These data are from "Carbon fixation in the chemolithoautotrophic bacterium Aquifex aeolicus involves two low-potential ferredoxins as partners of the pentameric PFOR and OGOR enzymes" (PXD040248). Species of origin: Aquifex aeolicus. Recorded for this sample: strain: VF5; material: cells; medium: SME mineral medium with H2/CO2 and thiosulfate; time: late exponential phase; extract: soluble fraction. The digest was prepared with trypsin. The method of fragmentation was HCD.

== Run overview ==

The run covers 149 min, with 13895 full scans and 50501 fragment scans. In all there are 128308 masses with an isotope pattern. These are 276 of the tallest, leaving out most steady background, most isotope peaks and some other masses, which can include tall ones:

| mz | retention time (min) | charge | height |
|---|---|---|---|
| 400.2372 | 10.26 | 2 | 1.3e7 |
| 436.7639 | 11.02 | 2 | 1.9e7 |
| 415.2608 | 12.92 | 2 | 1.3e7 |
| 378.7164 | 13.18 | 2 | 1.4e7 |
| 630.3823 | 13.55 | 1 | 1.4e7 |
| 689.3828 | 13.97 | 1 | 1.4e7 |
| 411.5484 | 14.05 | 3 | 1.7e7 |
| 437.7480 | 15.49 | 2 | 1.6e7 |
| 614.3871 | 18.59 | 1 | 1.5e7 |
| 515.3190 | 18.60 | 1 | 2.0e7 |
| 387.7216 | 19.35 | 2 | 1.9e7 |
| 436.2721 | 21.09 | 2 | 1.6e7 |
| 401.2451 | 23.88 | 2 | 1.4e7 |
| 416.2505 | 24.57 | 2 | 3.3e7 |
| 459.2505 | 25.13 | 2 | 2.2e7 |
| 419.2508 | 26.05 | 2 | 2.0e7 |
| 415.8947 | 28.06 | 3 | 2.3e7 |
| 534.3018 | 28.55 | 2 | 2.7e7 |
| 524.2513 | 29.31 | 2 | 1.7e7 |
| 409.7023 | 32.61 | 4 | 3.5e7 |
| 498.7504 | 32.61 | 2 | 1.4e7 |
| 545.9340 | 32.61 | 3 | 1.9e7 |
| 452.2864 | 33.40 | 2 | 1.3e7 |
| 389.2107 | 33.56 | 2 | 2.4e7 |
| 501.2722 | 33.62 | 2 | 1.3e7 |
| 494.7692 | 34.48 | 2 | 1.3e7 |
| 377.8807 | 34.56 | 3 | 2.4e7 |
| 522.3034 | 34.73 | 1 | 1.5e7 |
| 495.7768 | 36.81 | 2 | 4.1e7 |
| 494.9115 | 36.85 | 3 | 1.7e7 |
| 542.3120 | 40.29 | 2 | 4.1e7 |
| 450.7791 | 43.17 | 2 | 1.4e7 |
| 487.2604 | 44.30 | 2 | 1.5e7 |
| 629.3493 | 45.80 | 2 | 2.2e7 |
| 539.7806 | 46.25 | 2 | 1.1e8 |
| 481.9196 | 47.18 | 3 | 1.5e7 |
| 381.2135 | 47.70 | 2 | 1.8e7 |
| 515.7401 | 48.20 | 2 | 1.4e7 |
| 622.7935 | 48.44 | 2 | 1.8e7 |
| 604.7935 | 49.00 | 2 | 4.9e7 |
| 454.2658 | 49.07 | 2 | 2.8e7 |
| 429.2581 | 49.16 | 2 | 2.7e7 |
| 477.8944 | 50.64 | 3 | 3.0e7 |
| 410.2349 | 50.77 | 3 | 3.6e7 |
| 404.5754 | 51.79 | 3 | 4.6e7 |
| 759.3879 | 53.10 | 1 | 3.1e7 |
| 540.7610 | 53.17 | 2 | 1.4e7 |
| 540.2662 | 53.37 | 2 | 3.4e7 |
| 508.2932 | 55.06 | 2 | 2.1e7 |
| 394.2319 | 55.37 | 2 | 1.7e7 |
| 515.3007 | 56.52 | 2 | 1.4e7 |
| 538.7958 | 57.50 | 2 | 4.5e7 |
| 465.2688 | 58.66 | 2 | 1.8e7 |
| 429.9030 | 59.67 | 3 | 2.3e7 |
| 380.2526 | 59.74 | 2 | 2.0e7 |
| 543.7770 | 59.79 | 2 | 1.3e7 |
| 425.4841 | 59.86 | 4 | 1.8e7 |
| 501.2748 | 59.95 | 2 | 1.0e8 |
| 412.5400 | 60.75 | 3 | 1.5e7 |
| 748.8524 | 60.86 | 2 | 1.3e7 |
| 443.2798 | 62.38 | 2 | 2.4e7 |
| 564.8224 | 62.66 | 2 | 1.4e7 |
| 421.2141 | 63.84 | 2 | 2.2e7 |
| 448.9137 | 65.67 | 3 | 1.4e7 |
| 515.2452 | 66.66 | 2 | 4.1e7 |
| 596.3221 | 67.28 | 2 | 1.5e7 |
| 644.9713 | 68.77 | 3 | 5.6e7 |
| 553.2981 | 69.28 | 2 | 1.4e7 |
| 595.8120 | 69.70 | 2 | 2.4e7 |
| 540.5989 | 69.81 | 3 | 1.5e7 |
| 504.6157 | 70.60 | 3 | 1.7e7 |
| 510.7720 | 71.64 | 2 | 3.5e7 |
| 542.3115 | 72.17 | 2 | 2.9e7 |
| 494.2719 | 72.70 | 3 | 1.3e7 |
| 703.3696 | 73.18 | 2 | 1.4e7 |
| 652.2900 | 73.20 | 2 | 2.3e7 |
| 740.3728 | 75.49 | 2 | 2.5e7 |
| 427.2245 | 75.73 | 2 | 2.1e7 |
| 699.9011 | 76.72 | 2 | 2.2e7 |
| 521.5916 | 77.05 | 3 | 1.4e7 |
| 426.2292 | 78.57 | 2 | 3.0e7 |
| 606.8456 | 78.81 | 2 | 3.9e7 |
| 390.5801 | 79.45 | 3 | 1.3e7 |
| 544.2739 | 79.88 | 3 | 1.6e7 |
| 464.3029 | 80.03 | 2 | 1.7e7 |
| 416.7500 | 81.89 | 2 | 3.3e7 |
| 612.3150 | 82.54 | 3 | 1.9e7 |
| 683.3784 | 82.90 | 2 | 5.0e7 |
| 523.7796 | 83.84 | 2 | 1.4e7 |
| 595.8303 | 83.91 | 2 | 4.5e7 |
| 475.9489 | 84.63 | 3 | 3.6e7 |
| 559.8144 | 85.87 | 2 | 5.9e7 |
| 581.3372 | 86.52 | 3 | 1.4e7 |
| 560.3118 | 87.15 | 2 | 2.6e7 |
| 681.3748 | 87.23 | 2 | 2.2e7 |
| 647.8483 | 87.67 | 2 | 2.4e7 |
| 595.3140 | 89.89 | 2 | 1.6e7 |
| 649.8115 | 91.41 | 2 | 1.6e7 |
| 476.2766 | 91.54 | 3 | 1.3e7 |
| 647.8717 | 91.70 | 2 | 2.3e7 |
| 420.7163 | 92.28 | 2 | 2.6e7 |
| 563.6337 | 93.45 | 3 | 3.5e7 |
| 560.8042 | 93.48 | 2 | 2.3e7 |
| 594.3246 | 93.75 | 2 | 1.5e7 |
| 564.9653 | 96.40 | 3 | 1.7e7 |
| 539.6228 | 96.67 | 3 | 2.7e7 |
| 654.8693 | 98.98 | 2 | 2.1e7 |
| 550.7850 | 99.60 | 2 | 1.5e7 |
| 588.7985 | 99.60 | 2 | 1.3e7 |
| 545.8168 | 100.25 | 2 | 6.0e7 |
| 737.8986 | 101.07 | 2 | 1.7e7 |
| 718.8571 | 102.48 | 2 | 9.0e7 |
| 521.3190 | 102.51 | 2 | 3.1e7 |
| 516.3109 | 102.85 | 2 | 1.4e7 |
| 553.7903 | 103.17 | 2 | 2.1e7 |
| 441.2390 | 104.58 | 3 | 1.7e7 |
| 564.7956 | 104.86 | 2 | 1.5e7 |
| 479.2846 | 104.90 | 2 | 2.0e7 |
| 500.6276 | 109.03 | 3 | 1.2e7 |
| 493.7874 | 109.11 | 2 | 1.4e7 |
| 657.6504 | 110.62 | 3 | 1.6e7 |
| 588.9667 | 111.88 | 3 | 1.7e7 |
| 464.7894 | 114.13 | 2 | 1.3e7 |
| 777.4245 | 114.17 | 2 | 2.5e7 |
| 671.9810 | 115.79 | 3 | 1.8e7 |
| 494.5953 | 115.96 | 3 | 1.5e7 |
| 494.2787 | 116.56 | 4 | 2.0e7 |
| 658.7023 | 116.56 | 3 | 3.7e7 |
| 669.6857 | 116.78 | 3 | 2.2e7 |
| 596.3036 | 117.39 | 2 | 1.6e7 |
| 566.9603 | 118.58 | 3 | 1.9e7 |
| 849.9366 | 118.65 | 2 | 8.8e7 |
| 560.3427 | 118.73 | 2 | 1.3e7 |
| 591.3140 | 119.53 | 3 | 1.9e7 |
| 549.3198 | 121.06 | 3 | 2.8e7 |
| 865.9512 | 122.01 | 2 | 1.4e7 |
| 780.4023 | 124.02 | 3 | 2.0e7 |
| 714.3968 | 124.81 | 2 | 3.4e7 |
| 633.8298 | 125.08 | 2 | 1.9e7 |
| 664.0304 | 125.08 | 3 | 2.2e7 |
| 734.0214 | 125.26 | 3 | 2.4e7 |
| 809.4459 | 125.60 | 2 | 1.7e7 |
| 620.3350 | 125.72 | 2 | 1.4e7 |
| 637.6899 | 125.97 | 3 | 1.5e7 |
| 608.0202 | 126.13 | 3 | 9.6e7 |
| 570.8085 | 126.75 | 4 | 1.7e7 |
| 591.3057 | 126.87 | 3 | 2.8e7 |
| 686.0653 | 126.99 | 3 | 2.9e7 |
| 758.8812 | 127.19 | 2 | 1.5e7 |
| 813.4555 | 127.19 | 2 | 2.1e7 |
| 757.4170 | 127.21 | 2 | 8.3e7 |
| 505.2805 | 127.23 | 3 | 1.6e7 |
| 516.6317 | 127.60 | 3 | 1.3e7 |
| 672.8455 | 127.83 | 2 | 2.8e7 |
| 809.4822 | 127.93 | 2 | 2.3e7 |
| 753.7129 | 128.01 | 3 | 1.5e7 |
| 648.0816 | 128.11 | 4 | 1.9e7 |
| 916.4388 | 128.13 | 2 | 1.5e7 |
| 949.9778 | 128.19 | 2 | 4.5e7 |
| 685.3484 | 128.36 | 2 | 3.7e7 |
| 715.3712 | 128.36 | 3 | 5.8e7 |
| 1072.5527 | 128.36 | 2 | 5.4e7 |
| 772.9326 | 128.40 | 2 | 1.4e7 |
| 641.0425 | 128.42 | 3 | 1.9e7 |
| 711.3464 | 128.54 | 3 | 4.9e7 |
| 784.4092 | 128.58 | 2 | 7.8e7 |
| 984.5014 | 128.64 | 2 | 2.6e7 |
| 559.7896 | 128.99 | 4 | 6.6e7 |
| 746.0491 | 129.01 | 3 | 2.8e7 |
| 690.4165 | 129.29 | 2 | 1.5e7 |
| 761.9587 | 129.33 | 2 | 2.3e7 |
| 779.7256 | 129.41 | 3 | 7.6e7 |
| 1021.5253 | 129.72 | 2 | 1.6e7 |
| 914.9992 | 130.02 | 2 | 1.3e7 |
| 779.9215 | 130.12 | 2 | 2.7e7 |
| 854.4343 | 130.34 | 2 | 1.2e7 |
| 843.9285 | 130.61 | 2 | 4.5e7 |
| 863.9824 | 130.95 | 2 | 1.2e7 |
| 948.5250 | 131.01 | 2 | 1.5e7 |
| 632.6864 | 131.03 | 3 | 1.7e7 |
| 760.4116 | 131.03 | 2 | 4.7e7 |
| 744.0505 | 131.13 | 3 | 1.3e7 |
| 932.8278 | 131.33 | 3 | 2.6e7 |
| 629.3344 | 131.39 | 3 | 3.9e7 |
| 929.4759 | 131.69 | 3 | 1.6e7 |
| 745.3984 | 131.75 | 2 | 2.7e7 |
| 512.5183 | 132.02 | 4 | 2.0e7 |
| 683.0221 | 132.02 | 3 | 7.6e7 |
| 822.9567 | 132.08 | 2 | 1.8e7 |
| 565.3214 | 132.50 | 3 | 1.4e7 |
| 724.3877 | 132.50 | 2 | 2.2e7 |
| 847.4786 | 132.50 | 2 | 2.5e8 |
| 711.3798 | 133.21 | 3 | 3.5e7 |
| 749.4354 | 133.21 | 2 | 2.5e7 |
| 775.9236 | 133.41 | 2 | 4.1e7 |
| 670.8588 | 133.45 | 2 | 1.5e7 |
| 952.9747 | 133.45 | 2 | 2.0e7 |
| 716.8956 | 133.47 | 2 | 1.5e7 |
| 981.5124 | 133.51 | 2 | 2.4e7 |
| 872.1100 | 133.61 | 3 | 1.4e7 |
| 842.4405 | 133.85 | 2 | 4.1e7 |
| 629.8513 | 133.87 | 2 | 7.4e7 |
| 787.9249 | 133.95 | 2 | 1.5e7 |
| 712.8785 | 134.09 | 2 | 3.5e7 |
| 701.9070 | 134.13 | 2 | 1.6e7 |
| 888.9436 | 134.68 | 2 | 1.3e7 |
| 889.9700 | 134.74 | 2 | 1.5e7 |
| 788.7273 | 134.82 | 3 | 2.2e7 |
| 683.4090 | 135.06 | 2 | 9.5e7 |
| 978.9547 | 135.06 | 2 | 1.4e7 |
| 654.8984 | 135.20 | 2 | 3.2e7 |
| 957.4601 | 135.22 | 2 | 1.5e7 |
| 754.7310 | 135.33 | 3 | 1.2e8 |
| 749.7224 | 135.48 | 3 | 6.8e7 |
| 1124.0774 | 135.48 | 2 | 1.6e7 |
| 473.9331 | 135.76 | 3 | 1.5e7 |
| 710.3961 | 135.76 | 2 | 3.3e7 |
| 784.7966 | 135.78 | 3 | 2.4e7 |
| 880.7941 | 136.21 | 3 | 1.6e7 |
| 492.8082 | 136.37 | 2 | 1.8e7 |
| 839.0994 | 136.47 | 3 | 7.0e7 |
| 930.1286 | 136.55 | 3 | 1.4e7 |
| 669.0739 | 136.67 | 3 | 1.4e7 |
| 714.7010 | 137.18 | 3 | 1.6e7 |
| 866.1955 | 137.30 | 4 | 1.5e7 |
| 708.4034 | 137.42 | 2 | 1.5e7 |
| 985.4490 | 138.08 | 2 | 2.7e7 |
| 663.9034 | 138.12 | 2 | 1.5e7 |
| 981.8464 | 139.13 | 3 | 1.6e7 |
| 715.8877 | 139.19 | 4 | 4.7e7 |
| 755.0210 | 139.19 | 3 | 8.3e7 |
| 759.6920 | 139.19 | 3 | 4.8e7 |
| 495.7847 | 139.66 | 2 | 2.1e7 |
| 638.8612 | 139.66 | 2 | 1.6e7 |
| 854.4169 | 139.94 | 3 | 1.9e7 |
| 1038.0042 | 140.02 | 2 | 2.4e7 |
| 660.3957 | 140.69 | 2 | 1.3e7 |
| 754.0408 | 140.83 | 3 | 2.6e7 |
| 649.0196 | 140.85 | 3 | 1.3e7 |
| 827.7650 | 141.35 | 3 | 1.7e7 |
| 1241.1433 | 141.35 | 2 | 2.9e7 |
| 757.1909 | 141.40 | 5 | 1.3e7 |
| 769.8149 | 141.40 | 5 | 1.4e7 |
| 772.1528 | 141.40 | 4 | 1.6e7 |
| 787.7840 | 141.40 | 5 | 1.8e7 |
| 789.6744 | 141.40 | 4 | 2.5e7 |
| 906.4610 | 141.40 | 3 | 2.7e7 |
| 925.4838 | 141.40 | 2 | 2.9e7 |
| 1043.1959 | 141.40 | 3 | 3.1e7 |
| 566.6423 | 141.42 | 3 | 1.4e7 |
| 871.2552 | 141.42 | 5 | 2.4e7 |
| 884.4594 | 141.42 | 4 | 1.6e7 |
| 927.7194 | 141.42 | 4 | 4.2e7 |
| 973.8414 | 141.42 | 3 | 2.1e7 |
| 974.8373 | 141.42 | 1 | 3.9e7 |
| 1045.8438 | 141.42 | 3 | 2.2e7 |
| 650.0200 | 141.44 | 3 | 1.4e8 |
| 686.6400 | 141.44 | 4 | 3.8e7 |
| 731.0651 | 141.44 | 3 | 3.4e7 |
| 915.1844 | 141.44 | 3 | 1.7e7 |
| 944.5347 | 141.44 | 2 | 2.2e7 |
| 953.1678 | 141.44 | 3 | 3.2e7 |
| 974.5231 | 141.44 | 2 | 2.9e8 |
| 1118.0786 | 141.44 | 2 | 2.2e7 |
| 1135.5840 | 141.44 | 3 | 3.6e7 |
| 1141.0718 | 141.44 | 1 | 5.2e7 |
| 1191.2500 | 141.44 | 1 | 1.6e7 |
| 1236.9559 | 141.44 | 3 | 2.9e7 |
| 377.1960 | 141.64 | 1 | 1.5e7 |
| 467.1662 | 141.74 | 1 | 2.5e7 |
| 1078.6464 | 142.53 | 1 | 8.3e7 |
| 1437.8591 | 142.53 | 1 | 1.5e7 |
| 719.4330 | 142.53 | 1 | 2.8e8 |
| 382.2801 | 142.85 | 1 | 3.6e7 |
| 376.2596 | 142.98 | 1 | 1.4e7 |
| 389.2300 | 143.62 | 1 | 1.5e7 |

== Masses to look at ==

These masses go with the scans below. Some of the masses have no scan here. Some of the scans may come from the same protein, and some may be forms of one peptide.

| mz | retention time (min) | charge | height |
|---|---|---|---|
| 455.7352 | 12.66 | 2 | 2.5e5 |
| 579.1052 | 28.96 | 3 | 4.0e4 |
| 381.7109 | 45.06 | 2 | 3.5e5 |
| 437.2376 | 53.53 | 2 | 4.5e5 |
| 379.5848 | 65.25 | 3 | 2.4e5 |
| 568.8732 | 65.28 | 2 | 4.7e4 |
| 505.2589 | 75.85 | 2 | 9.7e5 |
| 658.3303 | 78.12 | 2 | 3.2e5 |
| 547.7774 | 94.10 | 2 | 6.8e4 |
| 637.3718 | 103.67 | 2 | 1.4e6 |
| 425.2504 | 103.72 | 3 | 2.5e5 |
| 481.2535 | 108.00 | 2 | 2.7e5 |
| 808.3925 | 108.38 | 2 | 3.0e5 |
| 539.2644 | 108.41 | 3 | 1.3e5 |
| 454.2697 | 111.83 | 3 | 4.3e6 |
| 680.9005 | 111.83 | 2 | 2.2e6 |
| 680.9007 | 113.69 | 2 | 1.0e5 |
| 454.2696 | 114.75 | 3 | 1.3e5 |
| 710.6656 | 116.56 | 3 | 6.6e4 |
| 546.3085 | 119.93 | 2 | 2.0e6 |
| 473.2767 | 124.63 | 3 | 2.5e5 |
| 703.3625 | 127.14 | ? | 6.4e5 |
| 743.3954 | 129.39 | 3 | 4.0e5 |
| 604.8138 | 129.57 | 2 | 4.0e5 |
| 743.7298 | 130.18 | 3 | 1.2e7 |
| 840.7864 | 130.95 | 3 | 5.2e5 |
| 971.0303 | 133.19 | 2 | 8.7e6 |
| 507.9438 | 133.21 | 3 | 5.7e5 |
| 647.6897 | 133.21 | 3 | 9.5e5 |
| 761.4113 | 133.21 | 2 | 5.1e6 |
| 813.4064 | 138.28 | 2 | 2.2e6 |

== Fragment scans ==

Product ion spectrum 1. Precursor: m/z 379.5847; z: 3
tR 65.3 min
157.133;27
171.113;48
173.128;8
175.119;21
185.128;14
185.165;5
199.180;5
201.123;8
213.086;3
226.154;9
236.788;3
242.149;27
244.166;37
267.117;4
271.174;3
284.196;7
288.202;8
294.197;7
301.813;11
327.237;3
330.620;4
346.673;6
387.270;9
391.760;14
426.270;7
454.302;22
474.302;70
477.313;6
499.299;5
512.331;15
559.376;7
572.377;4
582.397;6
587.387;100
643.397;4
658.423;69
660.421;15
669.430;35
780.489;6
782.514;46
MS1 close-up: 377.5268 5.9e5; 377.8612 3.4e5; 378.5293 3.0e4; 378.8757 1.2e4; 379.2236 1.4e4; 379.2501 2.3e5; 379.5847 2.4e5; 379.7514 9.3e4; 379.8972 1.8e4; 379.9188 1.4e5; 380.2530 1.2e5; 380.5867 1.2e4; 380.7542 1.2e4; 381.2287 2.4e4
Ion assignments: 244.17 -> y2 | 454.30 -> y4 | 582.40 -> y5 | 669.43 -> y6 | 782.51 -> y7 | 391.76 -> y7^2 | 512.33 -> y10^2 | 185.13 -> b2 | 242.15 -> b3 | 226.15 -> y2-18 | 157.13 -> a2 | 426.27 -> internal LSKP
First choice: IAGILSKPLPK
Reliability: confident
Looks chimeric with: VALSVLR, charge 2, m/z 379.25; its peaks: 171.11 -> b2 | 175.12 -> y1 | 284.20 -> b3 | 288.20 -> y2 | 387.27 -> y3 | 474.30 -> y4 | 587.39 -> y5 | 658.42 -> y6

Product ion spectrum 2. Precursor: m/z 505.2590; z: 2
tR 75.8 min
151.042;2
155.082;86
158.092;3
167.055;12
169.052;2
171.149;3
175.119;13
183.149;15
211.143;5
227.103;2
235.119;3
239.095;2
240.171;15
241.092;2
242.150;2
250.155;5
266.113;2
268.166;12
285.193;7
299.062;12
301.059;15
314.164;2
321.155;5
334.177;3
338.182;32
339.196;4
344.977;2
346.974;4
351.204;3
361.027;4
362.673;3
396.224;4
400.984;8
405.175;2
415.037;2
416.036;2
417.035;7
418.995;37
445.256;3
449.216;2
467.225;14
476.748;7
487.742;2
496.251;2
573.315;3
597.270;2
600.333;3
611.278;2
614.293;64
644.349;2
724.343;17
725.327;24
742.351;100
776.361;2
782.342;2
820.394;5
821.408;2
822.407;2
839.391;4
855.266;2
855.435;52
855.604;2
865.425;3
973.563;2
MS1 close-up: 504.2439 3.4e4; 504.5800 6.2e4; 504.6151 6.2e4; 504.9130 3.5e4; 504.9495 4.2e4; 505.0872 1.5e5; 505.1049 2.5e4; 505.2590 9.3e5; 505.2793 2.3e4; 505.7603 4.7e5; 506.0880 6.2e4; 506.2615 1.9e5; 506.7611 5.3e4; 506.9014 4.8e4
Ion assignments: 175.12 -> y1 | 338.18 -> y2 | 467.23 -> y3 | 614.29 -> y4 | 742.35 -> y5 | 855.44 -> y6 | 476.75 -> y7^2 | 155.08 -> b2 | 268.17 -> b3 | 396.22 -> b4 | 158.09 -> y1-17 | 321.16 -> y2-17 | 449.22 -> y3-18 | 597.27 -> y4-17 | 724.34 -> y5-18 | 725.33 -> y5-17 | 362.67 -> y5-18^2 | 250.16 -> b3-18 | 240.17 -> a3 | 496.25 -> p-18^2 | 183.15 -> internal PI-28 | 211.14 -> internal PI | 242.15 -> internal IQ | 405.18 -> internal QFE
First choice: GPIQFEYR
Reliability: confident

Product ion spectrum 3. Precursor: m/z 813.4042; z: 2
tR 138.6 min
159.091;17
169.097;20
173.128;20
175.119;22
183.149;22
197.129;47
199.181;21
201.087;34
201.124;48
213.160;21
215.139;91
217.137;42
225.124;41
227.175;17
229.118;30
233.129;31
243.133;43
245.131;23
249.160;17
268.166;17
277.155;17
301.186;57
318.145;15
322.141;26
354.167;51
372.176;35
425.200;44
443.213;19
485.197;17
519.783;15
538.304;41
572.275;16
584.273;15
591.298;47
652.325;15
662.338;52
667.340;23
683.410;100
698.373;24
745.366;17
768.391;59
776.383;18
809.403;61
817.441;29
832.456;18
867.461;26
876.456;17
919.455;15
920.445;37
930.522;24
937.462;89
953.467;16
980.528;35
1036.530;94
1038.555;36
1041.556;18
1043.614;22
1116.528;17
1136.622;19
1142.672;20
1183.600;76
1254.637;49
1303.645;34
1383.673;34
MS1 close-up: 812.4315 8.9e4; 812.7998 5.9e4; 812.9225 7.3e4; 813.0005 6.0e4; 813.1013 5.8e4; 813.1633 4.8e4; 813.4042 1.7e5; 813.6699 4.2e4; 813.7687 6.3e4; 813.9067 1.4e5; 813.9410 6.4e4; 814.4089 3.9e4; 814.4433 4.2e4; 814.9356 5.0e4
Ion assignments: 591.30 -> y5 | 662.34 -> y6 | 809.40 -> y7 | 937.46 -> y8 | 1036.53 -> y9 | 1183.60 -> y10 | 1254.64 -> y11 | 1383.67 -> y12 | 243.13 -> b2 | 372.18 -> b3 | 443.21 -> b4 | 919.46 -> y8-18 | 225.12 -> b2-18 | 354.17 -> b3-18 | 425.20 -> b4-18 | 572.28 -> b5-18 | 215.14 -> a2 | 201.09 -> internal EA | 201.12 -> internal LD-28 | 229.12 -> internal LD
First choice: ELEAFVQFASELDK
Reliability: confident

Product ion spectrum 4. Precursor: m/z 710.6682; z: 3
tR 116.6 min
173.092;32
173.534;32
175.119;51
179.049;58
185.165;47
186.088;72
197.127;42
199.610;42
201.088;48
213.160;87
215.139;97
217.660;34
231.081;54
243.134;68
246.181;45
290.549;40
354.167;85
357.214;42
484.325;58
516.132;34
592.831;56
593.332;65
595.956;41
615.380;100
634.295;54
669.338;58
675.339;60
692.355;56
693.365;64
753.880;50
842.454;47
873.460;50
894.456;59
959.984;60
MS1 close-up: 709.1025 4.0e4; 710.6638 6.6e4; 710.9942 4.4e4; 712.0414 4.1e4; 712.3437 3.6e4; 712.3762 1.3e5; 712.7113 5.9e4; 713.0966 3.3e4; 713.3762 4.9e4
Ion assignments: no assignments
First choice: no reliable match

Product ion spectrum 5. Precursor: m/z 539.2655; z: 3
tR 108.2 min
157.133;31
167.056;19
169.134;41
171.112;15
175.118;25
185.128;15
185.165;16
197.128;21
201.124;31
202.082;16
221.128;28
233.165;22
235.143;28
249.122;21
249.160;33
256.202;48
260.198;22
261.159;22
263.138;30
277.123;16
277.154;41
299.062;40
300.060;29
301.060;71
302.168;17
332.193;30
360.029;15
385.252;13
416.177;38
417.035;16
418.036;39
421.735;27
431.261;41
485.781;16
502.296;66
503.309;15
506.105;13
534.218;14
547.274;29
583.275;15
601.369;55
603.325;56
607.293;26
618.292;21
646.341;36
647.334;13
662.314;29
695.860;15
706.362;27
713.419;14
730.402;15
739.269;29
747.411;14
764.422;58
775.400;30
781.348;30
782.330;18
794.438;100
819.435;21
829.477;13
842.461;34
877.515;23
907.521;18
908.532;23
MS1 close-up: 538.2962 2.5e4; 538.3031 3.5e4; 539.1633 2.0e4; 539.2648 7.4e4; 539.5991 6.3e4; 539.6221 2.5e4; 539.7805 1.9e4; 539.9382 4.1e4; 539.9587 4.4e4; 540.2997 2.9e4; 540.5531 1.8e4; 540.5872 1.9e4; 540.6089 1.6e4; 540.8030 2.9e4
Ion assignments: 332.19 -> y3 | 431.26 -> y4 | 502.30 -> y5 | 601.37 -> y6 | 764.42 -> y7 | 877.52 -> y8 | 202.08 -> b2 | 416.18 -> b4 | 739.27 -> b6 | 747.41 -> y7-17
First choice: NSDVYC[Carbamidomethyl]IYVAVGQK
Reliability: confident

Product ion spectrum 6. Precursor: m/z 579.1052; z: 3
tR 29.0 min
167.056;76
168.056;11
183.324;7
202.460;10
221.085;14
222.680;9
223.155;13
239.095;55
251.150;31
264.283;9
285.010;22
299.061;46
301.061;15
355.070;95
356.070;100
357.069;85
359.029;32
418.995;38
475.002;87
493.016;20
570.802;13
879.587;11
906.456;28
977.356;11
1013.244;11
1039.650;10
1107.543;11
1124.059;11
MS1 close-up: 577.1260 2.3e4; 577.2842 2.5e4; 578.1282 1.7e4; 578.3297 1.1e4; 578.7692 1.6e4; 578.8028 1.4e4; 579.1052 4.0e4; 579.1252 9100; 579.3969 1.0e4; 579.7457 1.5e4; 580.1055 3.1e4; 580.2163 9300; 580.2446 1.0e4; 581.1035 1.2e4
Ion assignments: no assignments
First choice: none found

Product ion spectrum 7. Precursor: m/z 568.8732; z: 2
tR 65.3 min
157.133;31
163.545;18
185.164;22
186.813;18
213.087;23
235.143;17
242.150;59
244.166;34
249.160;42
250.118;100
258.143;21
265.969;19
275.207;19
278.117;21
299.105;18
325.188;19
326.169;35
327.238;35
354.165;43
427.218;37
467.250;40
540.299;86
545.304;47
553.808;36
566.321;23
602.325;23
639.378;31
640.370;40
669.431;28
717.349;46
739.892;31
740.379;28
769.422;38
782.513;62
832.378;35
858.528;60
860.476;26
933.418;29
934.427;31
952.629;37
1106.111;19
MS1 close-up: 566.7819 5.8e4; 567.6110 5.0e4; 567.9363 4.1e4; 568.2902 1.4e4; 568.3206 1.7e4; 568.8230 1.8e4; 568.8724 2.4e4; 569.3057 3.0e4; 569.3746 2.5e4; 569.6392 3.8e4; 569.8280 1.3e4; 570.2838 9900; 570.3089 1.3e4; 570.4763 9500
The same neutral mass as scan 1, in a different charge state and at about the same time. The peaks in common include scan 1's b3, y2, y6 and y7.
Ion assignments: 244.17 -> y2 | 669.43 -> y6 | 782.51 -> y7 | 952.63 -> y9 | 242.15 -> b3 | 157.13 -> a2
First choice: IAGILSKPLPK
Reliability: confident

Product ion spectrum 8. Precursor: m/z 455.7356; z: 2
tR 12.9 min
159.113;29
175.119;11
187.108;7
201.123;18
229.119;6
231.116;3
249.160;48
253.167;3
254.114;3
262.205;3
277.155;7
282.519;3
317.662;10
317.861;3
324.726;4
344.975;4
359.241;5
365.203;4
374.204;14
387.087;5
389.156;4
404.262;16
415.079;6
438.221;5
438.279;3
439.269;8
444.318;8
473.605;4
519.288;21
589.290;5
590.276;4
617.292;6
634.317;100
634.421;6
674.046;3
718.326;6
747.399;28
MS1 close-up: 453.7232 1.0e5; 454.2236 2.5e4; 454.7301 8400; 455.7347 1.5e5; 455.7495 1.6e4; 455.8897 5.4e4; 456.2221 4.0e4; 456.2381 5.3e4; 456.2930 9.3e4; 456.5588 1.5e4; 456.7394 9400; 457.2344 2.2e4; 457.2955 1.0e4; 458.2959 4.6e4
Ion assignments: 634.32 -> y5 | 317.66 -> y5^2 | 747.40 -> y6 | 277.16 -> b2 | 374.20 -> b3 | 617.29 -> b5 | 365.20 -> y6-18^2 | 249.16 -> a2
First choice: YLPQDFK
Reliability: leaning

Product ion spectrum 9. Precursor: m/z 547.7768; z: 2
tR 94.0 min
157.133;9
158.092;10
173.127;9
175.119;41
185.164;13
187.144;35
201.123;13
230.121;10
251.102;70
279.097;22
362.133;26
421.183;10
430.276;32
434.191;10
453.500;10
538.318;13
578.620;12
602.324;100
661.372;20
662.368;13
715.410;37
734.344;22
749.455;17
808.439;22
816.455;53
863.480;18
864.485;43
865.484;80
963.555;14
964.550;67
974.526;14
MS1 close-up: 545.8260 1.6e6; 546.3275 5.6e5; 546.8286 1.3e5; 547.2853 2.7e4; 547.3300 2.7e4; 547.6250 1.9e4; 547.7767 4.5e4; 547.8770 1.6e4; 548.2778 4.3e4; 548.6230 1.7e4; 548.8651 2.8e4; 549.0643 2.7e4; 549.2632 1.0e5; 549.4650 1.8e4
Ion assignments: no assignments
First choice: unknown

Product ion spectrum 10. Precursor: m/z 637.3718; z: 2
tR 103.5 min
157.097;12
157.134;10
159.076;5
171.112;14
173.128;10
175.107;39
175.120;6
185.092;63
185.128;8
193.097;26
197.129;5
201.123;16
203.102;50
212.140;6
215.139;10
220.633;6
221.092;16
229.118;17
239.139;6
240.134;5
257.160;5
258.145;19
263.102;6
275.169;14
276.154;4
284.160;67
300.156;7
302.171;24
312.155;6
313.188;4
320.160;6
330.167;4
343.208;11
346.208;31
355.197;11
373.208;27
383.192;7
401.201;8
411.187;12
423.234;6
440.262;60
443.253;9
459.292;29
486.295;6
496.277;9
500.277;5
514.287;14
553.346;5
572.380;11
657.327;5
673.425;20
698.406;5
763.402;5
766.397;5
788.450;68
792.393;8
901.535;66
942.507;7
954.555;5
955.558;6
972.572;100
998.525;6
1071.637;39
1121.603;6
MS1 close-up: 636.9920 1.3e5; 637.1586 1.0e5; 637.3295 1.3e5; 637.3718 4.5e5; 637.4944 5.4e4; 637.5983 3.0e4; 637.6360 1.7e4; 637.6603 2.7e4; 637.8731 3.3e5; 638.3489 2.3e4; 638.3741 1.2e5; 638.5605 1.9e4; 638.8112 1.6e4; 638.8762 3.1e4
Ion assignments: 275.17 -> y2 | 346.21 -> y3 | 459.29 -> y4 | 572.38 -> y5 | 673.43 -> y6 | 788.45 -> y7 | 901.54 -> y8 | 972.57 -> y9 | 1071.64 -> y10 | 203.10 -> b2 | 302.17 -> b3 | 373.21 -> b4 | 486.30 -> b5 | 257.16 -> y2-18 | 258.15 -> y2-17 | 954.56 -> y9-18 | 185.09 -> b2-18 | 284.16 -> b3-18 | 355.20 -> b4-18 | 175.11 -> a2 | 157.13 -> internal AI-28 | 171.11 -> internal VA | 173.13 -> internal TV-28 | 185.13 -> internal AI | 197.13 -> internal TI-18 | 201.12 -> internal TV | 215.14 -> internal TI | 229.12 -> internal ID | 300.16 -> internal AID | 312.16 -> internal IDT-18 | 313.19 -> internal LAQ | 330.17 -> internal IDT | 401.20 -> internal AIDT | 443.25 -> internal IDTI
First choice: TTVAIDTILAQK
Reliability: confident

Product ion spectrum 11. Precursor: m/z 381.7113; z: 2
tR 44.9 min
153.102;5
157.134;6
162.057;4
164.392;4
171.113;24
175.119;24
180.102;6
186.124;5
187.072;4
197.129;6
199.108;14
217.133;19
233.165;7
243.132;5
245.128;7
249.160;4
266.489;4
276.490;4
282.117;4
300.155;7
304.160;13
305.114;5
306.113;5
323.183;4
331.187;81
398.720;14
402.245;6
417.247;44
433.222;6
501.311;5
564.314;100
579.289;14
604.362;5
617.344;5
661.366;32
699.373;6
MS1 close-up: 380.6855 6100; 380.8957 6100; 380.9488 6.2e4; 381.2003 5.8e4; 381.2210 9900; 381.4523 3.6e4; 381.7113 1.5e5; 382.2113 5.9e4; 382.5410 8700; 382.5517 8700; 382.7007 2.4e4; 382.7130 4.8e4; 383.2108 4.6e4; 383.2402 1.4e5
Ion assignments: no assignments
First choice: unknown

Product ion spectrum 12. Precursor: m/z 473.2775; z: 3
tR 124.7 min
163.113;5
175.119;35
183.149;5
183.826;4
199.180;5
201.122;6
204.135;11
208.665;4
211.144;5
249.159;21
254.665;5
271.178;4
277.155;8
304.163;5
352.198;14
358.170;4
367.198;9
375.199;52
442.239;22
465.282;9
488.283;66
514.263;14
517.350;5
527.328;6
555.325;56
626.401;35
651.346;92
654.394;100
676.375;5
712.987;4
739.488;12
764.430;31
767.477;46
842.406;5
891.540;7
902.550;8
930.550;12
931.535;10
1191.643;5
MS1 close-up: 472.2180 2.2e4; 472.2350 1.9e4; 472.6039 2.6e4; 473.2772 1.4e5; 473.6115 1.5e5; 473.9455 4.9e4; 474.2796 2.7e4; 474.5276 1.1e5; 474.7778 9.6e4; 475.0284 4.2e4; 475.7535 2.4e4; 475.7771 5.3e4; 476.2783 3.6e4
Ion assignments: 175.12 -> y1 | 304.16 -> y2 | 375.20 -> y3 | 488.28 -> y4 | 651.35 -> y5 | 764.43 -> y6 | 442.24 -> b3 | 555.33 -> b4 | 654.39 -> b5 | 767.48 -> b6 | 358.17 -> y3-17 | 527.33 -> a4 | 626.40 -> a5 | 739.49 -> a6 | 249.16 -> internal IY-28 | 277.16 -> internal IY
First choice: [Carbamidomethyl]-LRDLVIYLAER
Reliability: doubtful
Alternative assignments: LRD[Carbamidomethyl]LVIYLAER (doubtful)
The doubt is over which residue is modified.

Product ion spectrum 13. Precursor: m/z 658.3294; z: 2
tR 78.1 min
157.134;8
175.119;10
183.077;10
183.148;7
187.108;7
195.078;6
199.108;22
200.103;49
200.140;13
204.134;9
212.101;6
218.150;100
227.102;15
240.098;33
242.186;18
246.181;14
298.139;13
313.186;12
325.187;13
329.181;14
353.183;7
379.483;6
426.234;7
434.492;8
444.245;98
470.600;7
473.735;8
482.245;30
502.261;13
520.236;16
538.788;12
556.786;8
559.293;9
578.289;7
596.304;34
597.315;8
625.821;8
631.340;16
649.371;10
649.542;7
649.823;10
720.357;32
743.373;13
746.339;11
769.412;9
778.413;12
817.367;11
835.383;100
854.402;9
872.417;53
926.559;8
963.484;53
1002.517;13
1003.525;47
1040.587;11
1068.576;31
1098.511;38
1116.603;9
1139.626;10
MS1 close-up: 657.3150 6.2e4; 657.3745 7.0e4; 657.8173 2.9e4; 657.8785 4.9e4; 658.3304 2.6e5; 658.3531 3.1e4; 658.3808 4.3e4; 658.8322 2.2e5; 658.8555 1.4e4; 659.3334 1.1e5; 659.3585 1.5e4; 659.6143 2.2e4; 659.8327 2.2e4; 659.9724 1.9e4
Ion assignments: 218.15 -> y2 | 444.25 -> y4 | 720.36 -> y6 | 835.38 -> y7 | 963.48 -> y8 | 482.25 -> y8^2 | 538.79 -> y9^2 | 240.10 -> b2 | 353.18 -> b3 | 596.30 -> b5 | 743.37 -> b6 | 872.42 -> b7 | 1098.51 -> b9 | 200.14 -> y2-18 | 329.18 -> y3-18 | 426.23 -> y4-18 | 817.37 -> y7-18 | 473.74 -> y8-17^2 | 578.29 -> b5-18 | 854.40 -> b7-18 | 212.10 -> a2 | 325.19 -> a3 | 649.82 -> p-17^2 | 199.11 -> internal EP-28 | 227.10 -> internal EP | 242.19 -> internal IK | 298.14 -> internal PEA
First choice: [Gln->pyro-Glu]-QQIKDFEPEAK
Reliability: confident

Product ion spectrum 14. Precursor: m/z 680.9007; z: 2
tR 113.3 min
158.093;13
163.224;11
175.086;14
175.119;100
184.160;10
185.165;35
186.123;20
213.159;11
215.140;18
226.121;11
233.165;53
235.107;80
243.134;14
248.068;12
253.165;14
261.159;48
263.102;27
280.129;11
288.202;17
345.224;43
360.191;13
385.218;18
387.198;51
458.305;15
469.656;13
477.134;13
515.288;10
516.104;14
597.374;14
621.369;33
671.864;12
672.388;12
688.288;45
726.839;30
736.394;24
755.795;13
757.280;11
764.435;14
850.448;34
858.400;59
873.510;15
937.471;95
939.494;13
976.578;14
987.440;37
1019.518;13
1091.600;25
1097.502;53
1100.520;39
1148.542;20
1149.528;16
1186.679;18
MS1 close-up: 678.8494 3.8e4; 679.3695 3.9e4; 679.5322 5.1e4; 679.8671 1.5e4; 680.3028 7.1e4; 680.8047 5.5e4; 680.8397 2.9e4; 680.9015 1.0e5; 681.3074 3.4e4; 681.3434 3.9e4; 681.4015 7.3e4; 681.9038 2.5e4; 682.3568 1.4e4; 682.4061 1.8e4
Ion assignments: 175.12 -> y1 | 764.44 -> y6 | 976.58 -> y8 | 1091.60 -> y9 | 385.22 -> b3 | 597.37 -> b5 | 873.51 -> b7 | 1186.68 -> b10 | 158.09 -> y1-17 | 253.17 -> b2-17 | 672.39 -> p-17^2
First choice: LRDLVIYLAER
Reliability: confident
Looks chimeric with: DFC[Carbamidomethyl]SNDYLGLR, charge 2, m/z 680.30; its peaks: 263.10 -> b2 | 288.20 -> y2 | 345.22 -> y3 | 458.31 -> y4 | 621.37 -> y5 | 736.39 -> y6 | 937.47 -> y8 | 1097.50 -> y9

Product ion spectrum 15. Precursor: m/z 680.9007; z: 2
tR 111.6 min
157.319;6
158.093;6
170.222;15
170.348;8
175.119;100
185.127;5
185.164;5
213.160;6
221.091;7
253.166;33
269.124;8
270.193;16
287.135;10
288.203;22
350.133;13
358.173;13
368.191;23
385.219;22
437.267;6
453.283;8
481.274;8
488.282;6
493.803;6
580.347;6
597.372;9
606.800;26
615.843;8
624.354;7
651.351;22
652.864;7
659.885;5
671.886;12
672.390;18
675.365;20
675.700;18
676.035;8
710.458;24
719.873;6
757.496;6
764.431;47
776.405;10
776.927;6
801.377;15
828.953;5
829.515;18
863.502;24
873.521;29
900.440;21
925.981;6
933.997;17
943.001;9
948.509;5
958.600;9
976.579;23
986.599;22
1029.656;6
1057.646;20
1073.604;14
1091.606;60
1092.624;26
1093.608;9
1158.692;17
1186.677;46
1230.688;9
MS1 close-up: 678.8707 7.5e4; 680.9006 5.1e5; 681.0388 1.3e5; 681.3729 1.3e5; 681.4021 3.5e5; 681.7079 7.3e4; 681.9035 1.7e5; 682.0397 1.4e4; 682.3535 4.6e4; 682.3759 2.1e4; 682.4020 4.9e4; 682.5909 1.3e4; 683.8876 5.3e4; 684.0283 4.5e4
Same precursor as scan 14, but 2 min earlier. Shared peaks include that scan's b3, b5, b7, b10, y1, y6, y8 and y9.
Ion assignments: 175.12 -> y1 | 488.28 -> y4 | 651.35 -> y5 | 764.43 -> y6 | 863.50 -> y7 | 976.58 -> y8 | 1091.61 -> y9 | 624.35 -> y10^2 | 270.19 -> b2 | 385.22 -> b3 | 597.37 -> b5 | 710.46 -> b6 | 873.52 -> b7 | 437.27 -> b7^2 | 986.60 -> b8 | 493.80 -> b8^2 | 1057.65 -> b9 | 1186.68 -> b10 | 158.09 -> y1-17 | 287.14 -> y2-17 | 358.17 -> y3-17 | 1073.60 -> y9-18 | 1230.69 -> y10-17 | 615.84 -> y10-17^2 | 253.17 -> b2-17 | 368.19 -> b3-17 | 481.27 -> b4-17 | 580.35 -> b5-17 | 1158.69 -> a10 | 671.89 -> p-18^2 | 672.39 -> p-17^2 | 185.13 -> internal LA | 185.16 -> internal LV-28 | 213.16 -> internal LV
First choice: LRDLVIYLAER
Reliability: confident

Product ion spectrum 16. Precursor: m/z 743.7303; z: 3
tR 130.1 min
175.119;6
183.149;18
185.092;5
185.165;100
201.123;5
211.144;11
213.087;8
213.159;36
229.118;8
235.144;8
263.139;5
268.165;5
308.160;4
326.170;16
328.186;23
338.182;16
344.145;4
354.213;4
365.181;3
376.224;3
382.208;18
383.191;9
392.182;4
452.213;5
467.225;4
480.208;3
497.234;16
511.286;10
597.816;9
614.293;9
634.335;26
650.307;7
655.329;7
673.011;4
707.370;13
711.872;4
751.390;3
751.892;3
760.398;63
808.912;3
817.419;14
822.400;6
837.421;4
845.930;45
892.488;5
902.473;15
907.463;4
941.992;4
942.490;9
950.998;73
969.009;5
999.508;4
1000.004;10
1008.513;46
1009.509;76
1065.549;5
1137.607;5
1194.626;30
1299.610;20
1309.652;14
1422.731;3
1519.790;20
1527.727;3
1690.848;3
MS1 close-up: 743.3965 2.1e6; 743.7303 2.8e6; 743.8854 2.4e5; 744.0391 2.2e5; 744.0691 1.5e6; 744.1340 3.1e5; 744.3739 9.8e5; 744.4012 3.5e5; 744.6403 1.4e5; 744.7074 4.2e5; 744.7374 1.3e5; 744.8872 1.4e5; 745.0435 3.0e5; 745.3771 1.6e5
Ion assignments: 175.12 -> y1 | 338.18 -> y2 | 467.23 -> y3 | 614.29 -> y4 | 1009.51 -> y8 | 1137.61 -> y9 | 1194.63 -> y10 | 597.82 -> y10^2 | 1309.65 -> y11 | 655.33 -> y11^2 | 1422.73 -> y12 | 711.87 -> y12^2 | 1519.79 -> y13 | 760.40 -> y13^2 | 817.42 -> y14^2 | 1690.85 -> y15 | 845.93 -> y15^2 | 902.47 -> y16^2 | 951.00 -> y17^2 | 634.34 -> y17^3 | 1008.51 -> y18^2 | 213.16 -> b2 | 328.19 -> b3 | 837.42 -> y6-18 | 751.39 -> y13-18^2 | 808.91 -> y14-17^2 | 941.99 -> y17-18^2 | 942.49 -> y17-17^2 | 999.51 -> y18-18^2 | 1000.00 -> y18-17^2 | 185.17 -> a2 | 183.15 -> internal PL-28 | 185.09 -> internal DP-28 | 201.12 -> internal ID-28 | 211.14 -> internal PL | 213.09 -> internal DP | 229.12 -> internal ID | 268.17 -> internal PLG | 326.17 -> internal IDP | 382.21 -> internal PLGN | 383.19 -> internal DPLG | 511.29 -> internal PLDGK | 751.89 -> y13-18^2+i
First choice: VIDPLGNPLDGKGPIQFEYR selected as M+1
Reliability: confident

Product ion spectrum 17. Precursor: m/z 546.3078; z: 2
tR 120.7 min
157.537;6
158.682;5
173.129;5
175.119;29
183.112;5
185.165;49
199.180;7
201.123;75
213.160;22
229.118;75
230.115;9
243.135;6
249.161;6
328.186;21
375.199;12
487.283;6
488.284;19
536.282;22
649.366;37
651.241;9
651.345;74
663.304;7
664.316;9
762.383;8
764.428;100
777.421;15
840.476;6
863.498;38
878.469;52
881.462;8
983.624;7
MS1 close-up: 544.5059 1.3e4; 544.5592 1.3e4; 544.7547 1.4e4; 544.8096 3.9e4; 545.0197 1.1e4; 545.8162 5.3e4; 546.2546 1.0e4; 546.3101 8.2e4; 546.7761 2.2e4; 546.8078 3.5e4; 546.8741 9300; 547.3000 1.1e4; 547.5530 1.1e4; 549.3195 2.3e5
Against scan 14, this peptide measures about 269.19 Da lighter. Recurring here: scan 14's y1 and y6. Moved by the same mass: that scan's b5 to 328.19 (b3 here).
Ion assignments: 175.12 -> y1 | 375.20 -> y3 | 488.28 -> y4 | 651.35 -> y5 | 764.43 -> y6 | 863.50 -> y7 | 229.12 -> b2 | 328.19 -> b3 | 201.12 -> a2 | 185.17 -> internal LV-28 | 213.16 -> internal LV
First choice: DLVIYLAER
Reliability: confident

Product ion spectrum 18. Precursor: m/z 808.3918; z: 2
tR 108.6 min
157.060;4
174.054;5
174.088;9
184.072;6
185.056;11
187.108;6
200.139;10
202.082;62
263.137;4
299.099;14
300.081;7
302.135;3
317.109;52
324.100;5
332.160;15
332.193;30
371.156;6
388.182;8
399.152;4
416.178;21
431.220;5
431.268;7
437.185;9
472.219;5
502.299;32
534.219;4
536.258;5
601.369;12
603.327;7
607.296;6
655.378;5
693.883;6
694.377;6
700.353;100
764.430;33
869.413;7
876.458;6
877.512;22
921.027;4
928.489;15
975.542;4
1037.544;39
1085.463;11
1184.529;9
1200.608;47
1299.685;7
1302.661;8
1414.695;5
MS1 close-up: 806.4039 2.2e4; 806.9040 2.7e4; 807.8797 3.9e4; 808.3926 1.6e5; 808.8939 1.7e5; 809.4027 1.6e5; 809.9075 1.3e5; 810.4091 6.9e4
Same neutral mass as scan 5, in a different charge state and at about the same time. Shared peaks include scan 5's b2, b4, y3, y5, y6, y7 and y8.
Ion assignments: 332.19 -> y3 | 502.30 -> y5 | 601.37 -> y6 | 764.43 -> y7 | 877.51 -> y8 | 1037.54 -> y9 | 1200.61 -> y10 | 1299.69 -> y11 | 1414.70 -> y12 | 202.08 -> b2 | 317.11 -> b3 | 416.18 -> b4 | 184.07 -> b2-18 | 185.06 -> b2-17 | 299.10 -> b3-18 | 300.08 -> b3-17 | 399.15 -> b4-17 | 174.09 -> a2 | 388.18 -> a4 | 263.14 -> internal VY | 302.14 -> internal SDV | 324.10 -> internal YC[Carbamidomethyl] | 437.19 -> internal YC[Carbamidomethyl]I | 536.26 -> internal VYC[Carbamidomethyl]I
First choice: NSDVYC[Carbamidomethyl]IYVAVGQK
Reliability: confident

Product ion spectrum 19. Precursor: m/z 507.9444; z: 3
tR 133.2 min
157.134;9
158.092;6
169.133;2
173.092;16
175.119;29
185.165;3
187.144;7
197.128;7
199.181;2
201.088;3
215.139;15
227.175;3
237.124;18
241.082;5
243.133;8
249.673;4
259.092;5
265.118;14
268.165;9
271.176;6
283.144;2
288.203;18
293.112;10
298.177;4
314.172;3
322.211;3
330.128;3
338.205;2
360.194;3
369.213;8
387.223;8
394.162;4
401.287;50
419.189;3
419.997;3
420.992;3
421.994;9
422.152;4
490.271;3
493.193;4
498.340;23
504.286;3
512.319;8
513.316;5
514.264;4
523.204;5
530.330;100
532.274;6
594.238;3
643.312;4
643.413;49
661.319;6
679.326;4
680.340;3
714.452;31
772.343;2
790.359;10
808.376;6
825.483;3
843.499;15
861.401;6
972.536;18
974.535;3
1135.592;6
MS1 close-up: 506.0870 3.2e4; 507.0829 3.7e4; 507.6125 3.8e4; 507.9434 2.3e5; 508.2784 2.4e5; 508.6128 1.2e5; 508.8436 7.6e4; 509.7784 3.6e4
Ion assignments: 175.12 -> y1 | 288.20 -> y2 | 401.29 -> y3 | 530.33 -> y4 | 643.41 -> y5 | 322.21 -> y5^2 | 714.45 -> y6 | 843.50 -> y7 | 972.54 -> y8 | 1135.59 -> y9 | 173.09 -> b2 | 387.22 -> b4 | 679.33 -> b6 | 808.38 -> b7 | 158.09 -> y1-17 | 271.18 -> y2-17 | 512.32 -> y4-18 | 825.48 -> y7-18 | 268.17 -> b3-18 | 369.21 -> b4-18 | 532.27 -> b5-18 | 661.32 -> b6-18 | 790.36 -> b7-18 | 861.40 -> b8-18 | 187.14 -> internal TL-28 | 197.13 -> internal TL-18 | 199.18 -> internal IL-28 | 201.09 -> internal EA | 215.14 -> internal TL | 227.18 -> internal IL | 237.12 -> internal TY-28 | 241.08 -> internal EE-18 | 243.13 -> internal LE | 259.09 -> internal EE | 265.12 -> internal TY | 293.11 -> internal YE | 314.17 -> internal EAL | 330.13 -> internal EEA | 394.16 -> internal TYE | 493.19 -> internal YEEA | 523.20 -> internal TYEE
First choice: ATLTYEEALEILR
Reliability: confident

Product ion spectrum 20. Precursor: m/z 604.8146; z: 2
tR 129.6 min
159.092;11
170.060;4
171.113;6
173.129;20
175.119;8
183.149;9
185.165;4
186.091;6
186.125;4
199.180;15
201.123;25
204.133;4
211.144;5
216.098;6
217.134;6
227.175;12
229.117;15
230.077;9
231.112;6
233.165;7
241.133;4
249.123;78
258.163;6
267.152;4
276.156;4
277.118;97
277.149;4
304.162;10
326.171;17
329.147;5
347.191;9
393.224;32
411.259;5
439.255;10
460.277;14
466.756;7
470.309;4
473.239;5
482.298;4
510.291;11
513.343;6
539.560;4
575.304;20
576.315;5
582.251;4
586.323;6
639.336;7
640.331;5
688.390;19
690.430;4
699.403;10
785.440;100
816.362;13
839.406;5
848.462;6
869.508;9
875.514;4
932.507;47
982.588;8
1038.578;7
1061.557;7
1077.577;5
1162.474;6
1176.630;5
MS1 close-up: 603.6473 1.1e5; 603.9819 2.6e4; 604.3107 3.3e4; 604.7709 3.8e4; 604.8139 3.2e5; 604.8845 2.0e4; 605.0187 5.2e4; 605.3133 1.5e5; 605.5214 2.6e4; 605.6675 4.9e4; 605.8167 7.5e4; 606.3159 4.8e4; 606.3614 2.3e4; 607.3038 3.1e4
Ion assignments: 276.16 -> y2 | 347.19 -> y3 | 460.28 -> y4 | 575.30 -> y5 | 688.39 -> y6 | 785.44 -> y7 | 393.22 -> y7^2 | 932.51 -> y8 | 466.76 -> y8^2 | 1061.56 -> y9 | 277.12 -> b2 | 249.12 -> a2 | 183.15 -> internal PI-28 | 201.12 -> internal ID-28 | 211.14 -> internal PI | 229.12 -> internal ID | 326.17 -> internal PID | 439.26 -> internal PIDL | 473.24 -> internal FPID | 510.29 -> internal PIDLA | 639.34 -> internal PIDLAE
First choice: FEFPIDLAEK
Reliability: confident

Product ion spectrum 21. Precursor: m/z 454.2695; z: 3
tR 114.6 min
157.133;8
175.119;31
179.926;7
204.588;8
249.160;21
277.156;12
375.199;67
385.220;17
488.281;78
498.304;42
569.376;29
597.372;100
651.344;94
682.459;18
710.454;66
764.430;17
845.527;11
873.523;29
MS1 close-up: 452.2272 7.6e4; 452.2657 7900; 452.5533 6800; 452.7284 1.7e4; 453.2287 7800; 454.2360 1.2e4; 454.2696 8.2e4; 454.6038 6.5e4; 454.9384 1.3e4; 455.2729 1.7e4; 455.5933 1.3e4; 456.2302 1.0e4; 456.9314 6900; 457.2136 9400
The same neutral mass as scan 14, at another charge. Recurring here: scan 14's b3, b5, b7, y1 and y6.
Ion assignments: 175.12 -> y1 | 375.20 -> y3 | 488.28 -> y4 | 651.34 -> y5 | 764.43 -> y6 | 385.22 -> b3 | 498.30 -> b4 | 597.37 -> b5 | 710.45 -> b6 | 873.52 -> b7 | 569.38 -> a5 | 682.46 -> a6 | 845.53 -> a7 | 249.16 -> internal IY-28 | 277.16 -> internal IY
First choice: LRDLVIYLAER
Reliability: confident

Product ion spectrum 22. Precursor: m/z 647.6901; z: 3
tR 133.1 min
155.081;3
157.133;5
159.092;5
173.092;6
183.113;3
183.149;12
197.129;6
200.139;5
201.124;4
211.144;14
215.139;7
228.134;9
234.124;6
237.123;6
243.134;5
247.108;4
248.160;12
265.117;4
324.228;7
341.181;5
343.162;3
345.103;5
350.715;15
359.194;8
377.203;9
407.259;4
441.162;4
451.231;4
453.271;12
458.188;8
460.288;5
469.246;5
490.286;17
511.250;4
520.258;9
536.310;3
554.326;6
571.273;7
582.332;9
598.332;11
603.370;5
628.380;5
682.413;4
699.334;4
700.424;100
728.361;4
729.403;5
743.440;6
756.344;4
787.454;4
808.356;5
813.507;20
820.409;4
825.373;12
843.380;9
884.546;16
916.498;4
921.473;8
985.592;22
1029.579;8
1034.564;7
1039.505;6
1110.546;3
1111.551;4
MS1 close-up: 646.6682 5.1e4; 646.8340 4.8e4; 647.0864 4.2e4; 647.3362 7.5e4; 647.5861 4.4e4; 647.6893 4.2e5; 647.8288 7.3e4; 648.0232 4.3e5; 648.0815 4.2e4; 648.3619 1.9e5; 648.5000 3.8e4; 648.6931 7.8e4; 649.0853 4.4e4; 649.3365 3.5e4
Ion assignments: 248.16 -> y2 | 377.20 -> y3 | 490.29 -> y4 | 603.37 -> y5 | 700.42 -> y6 | 350.72 -> y6^2 | 813.51 -> y7 | 407.26 -> y7^2 | 884.55 -> y8 | 985.59 -> y9 | 228.13 -> b2 | 343.16 -> b3 | 458.19 -> b4 | 571.27 -> b5 | 699.33 -> b7 | 843.38 -> b9 | 359.19 -> y3-18 | 682.41 -> y6-18 | 441.16 -> b4-17 | 825.37 -> b9-18 | 1039.51 -> b11-18 | 1110.55 -> b12-18 | 200.14 -> a2 | 155.08 -> internal TA-18 | 173.09 -> internal TA | 183.11 -> internal SL-18 | 183.15 -> internal LP-28 | 197.13 -> internal LT-18 | 201.12 -> internal SL | 211.14 -> internal LP | 215.14 -> internal LT | 243.13 -> internal IE | 324.23 -> internal LPI | 345.10 -> internal NDD | 453.27 -> internal PIIE | 1111.55 -> b12-18+i
First choice: LNDDLGAGSLTALPIIETK
Reliability: confident

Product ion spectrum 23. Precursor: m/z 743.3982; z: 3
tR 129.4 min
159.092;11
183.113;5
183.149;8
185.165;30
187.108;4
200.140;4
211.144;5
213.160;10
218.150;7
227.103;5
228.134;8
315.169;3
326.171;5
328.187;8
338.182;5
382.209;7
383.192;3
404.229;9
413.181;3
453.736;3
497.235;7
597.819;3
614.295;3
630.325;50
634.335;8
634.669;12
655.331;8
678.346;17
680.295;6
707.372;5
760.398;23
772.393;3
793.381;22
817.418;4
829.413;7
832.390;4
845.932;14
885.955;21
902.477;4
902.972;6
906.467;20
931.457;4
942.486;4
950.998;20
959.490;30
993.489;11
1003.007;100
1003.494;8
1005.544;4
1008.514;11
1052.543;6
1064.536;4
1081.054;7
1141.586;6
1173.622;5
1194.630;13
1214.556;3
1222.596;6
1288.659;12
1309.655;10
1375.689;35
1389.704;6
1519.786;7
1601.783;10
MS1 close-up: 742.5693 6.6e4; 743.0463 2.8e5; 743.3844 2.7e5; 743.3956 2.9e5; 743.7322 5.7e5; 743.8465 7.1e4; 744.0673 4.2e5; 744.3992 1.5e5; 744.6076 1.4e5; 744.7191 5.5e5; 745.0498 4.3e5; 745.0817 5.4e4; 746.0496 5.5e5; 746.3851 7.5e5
Ion assignments: 338.18 -> y2 | 614.30 -> y4 | 1194.63 -> y10 | 597.82 -> y10^2 | 1309.66 -> y11 | 655.33 -> y11^2 | 1519.79 -> y13 | 760.40 -> y13^2 | 817.42 -> y14^2 | 845.93 -> y15^2 | 902.48 -> y16^2 | 951.00 -> y17^2 | 634.34 -> y17^3 | 1008.51 -> y18^2 | 213.16 -> b2 | 328.19 -> b3 | 942.49 -> y17-17^2 | 185.17 -> a2 | 326.17 -> internal IDP | 382.21 -> internal PLGN | 383.19 -> internal DPLG | 634.67 -> y17^3+i | 902.97 -> y16^2+i
First choice: VIDPLGNPLDGKGPIQFEYR
Reliability: confident
Looks chimeric with: HEEINGLLVGTASLDPESFAK, charge 3, m/z 743.05; its peaks: 218.15 -> y2 | 678.35 -> y6 | 793.38 -> b7 | 906.47 -> b8 | 993.49 -> y9 | 1005.54 -> b9 | 1222.60 -> y12

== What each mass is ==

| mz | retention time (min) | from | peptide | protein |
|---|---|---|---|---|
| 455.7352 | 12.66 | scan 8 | YLPQDFK (uncertain) | Geranylgeranyl diphosphate reductase (O66509), if the peptide is right |
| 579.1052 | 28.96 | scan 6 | not assigned | - |
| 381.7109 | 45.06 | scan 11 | not assigned | - |
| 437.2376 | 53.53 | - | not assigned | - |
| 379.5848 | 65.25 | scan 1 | IAGILSKPLPK | glpC |
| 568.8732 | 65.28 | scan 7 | IAGILSKPLPK | glpC |
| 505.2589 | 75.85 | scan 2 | GPIQFEYR | atpA |
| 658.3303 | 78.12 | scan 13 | [Gln->pyro-Glu]-QQIKDFEPEAK | atpA |
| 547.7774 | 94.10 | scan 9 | not assigned | - |
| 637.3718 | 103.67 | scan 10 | TTVAIDTILAQK | atpA |
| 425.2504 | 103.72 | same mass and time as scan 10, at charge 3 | TTVAIDTILAQK | atpA |
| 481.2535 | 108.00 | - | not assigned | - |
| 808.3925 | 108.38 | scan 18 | NSDVYC[Carbamidomethyl]IYVAVGQK | atpA |
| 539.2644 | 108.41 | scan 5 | NSDVYC[Carbamidomethyl]IYVAVGQK | atpA |
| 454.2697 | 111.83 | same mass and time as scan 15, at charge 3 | LRDLVIYLAER | gap |
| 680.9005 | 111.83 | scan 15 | LRDLVIYLAER | gap |
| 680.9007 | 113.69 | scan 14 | LRDLVIYLAER | gap |
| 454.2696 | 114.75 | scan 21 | LRDLVIYLAER | gap |
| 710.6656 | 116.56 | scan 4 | not assigned | - |
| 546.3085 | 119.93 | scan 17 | DLVIYLAER | gap |
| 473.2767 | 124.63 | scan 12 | [Carbamidomethyl]-LRDLVIYLAER (only a guess) | gap, if the peptide is right |
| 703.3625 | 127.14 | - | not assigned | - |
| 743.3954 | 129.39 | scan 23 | VIDPLGNPLDGKGPIQFEYR | atpA |
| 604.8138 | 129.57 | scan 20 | FEFPIDLAEK | glpC |
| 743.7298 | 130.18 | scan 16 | VIDPLGNPLDGKGPIQFEYR selected as M+1 | atpA |
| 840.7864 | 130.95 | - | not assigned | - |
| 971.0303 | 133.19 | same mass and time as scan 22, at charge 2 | LNDDLGAGSLTALPIIETK | atpA |
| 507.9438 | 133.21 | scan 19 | ATLTYEEALEILR | atpA |
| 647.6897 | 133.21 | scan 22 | LNDDLGAGSLTALPIIETK | atpA |
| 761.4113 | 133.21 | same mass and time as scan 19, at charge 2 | ATLTYEEALEILR | atpA |
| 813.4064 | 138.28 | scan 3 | ELEAFVQFASELDK | atpA |

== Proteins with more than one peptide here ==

- Scans 1, 7 and 20: 2 peptides of Glycolate oxidase iron-sulfur subunit (glpC, O67558). These scans cover residues 6-15 and 125-135 of its 395 residues.
- Scans 2, 3, 5, 10, 13, 16, 18, 19, 22 and 23: 8 peptides of ATP synthase subunit alpha (atpA, O66907). These scans cover residues 2-25, 108-127, 177-202, 305-323 and 392-405 of its 503 residues.
- Scans 14, 15, 17 and 21: 2 peptides of Glyceraldehyde-3-phosphate dehydrogenase (gap, O67161). These scans cover residues 330-340 of its 342 residues. Scan 12 may belong here too.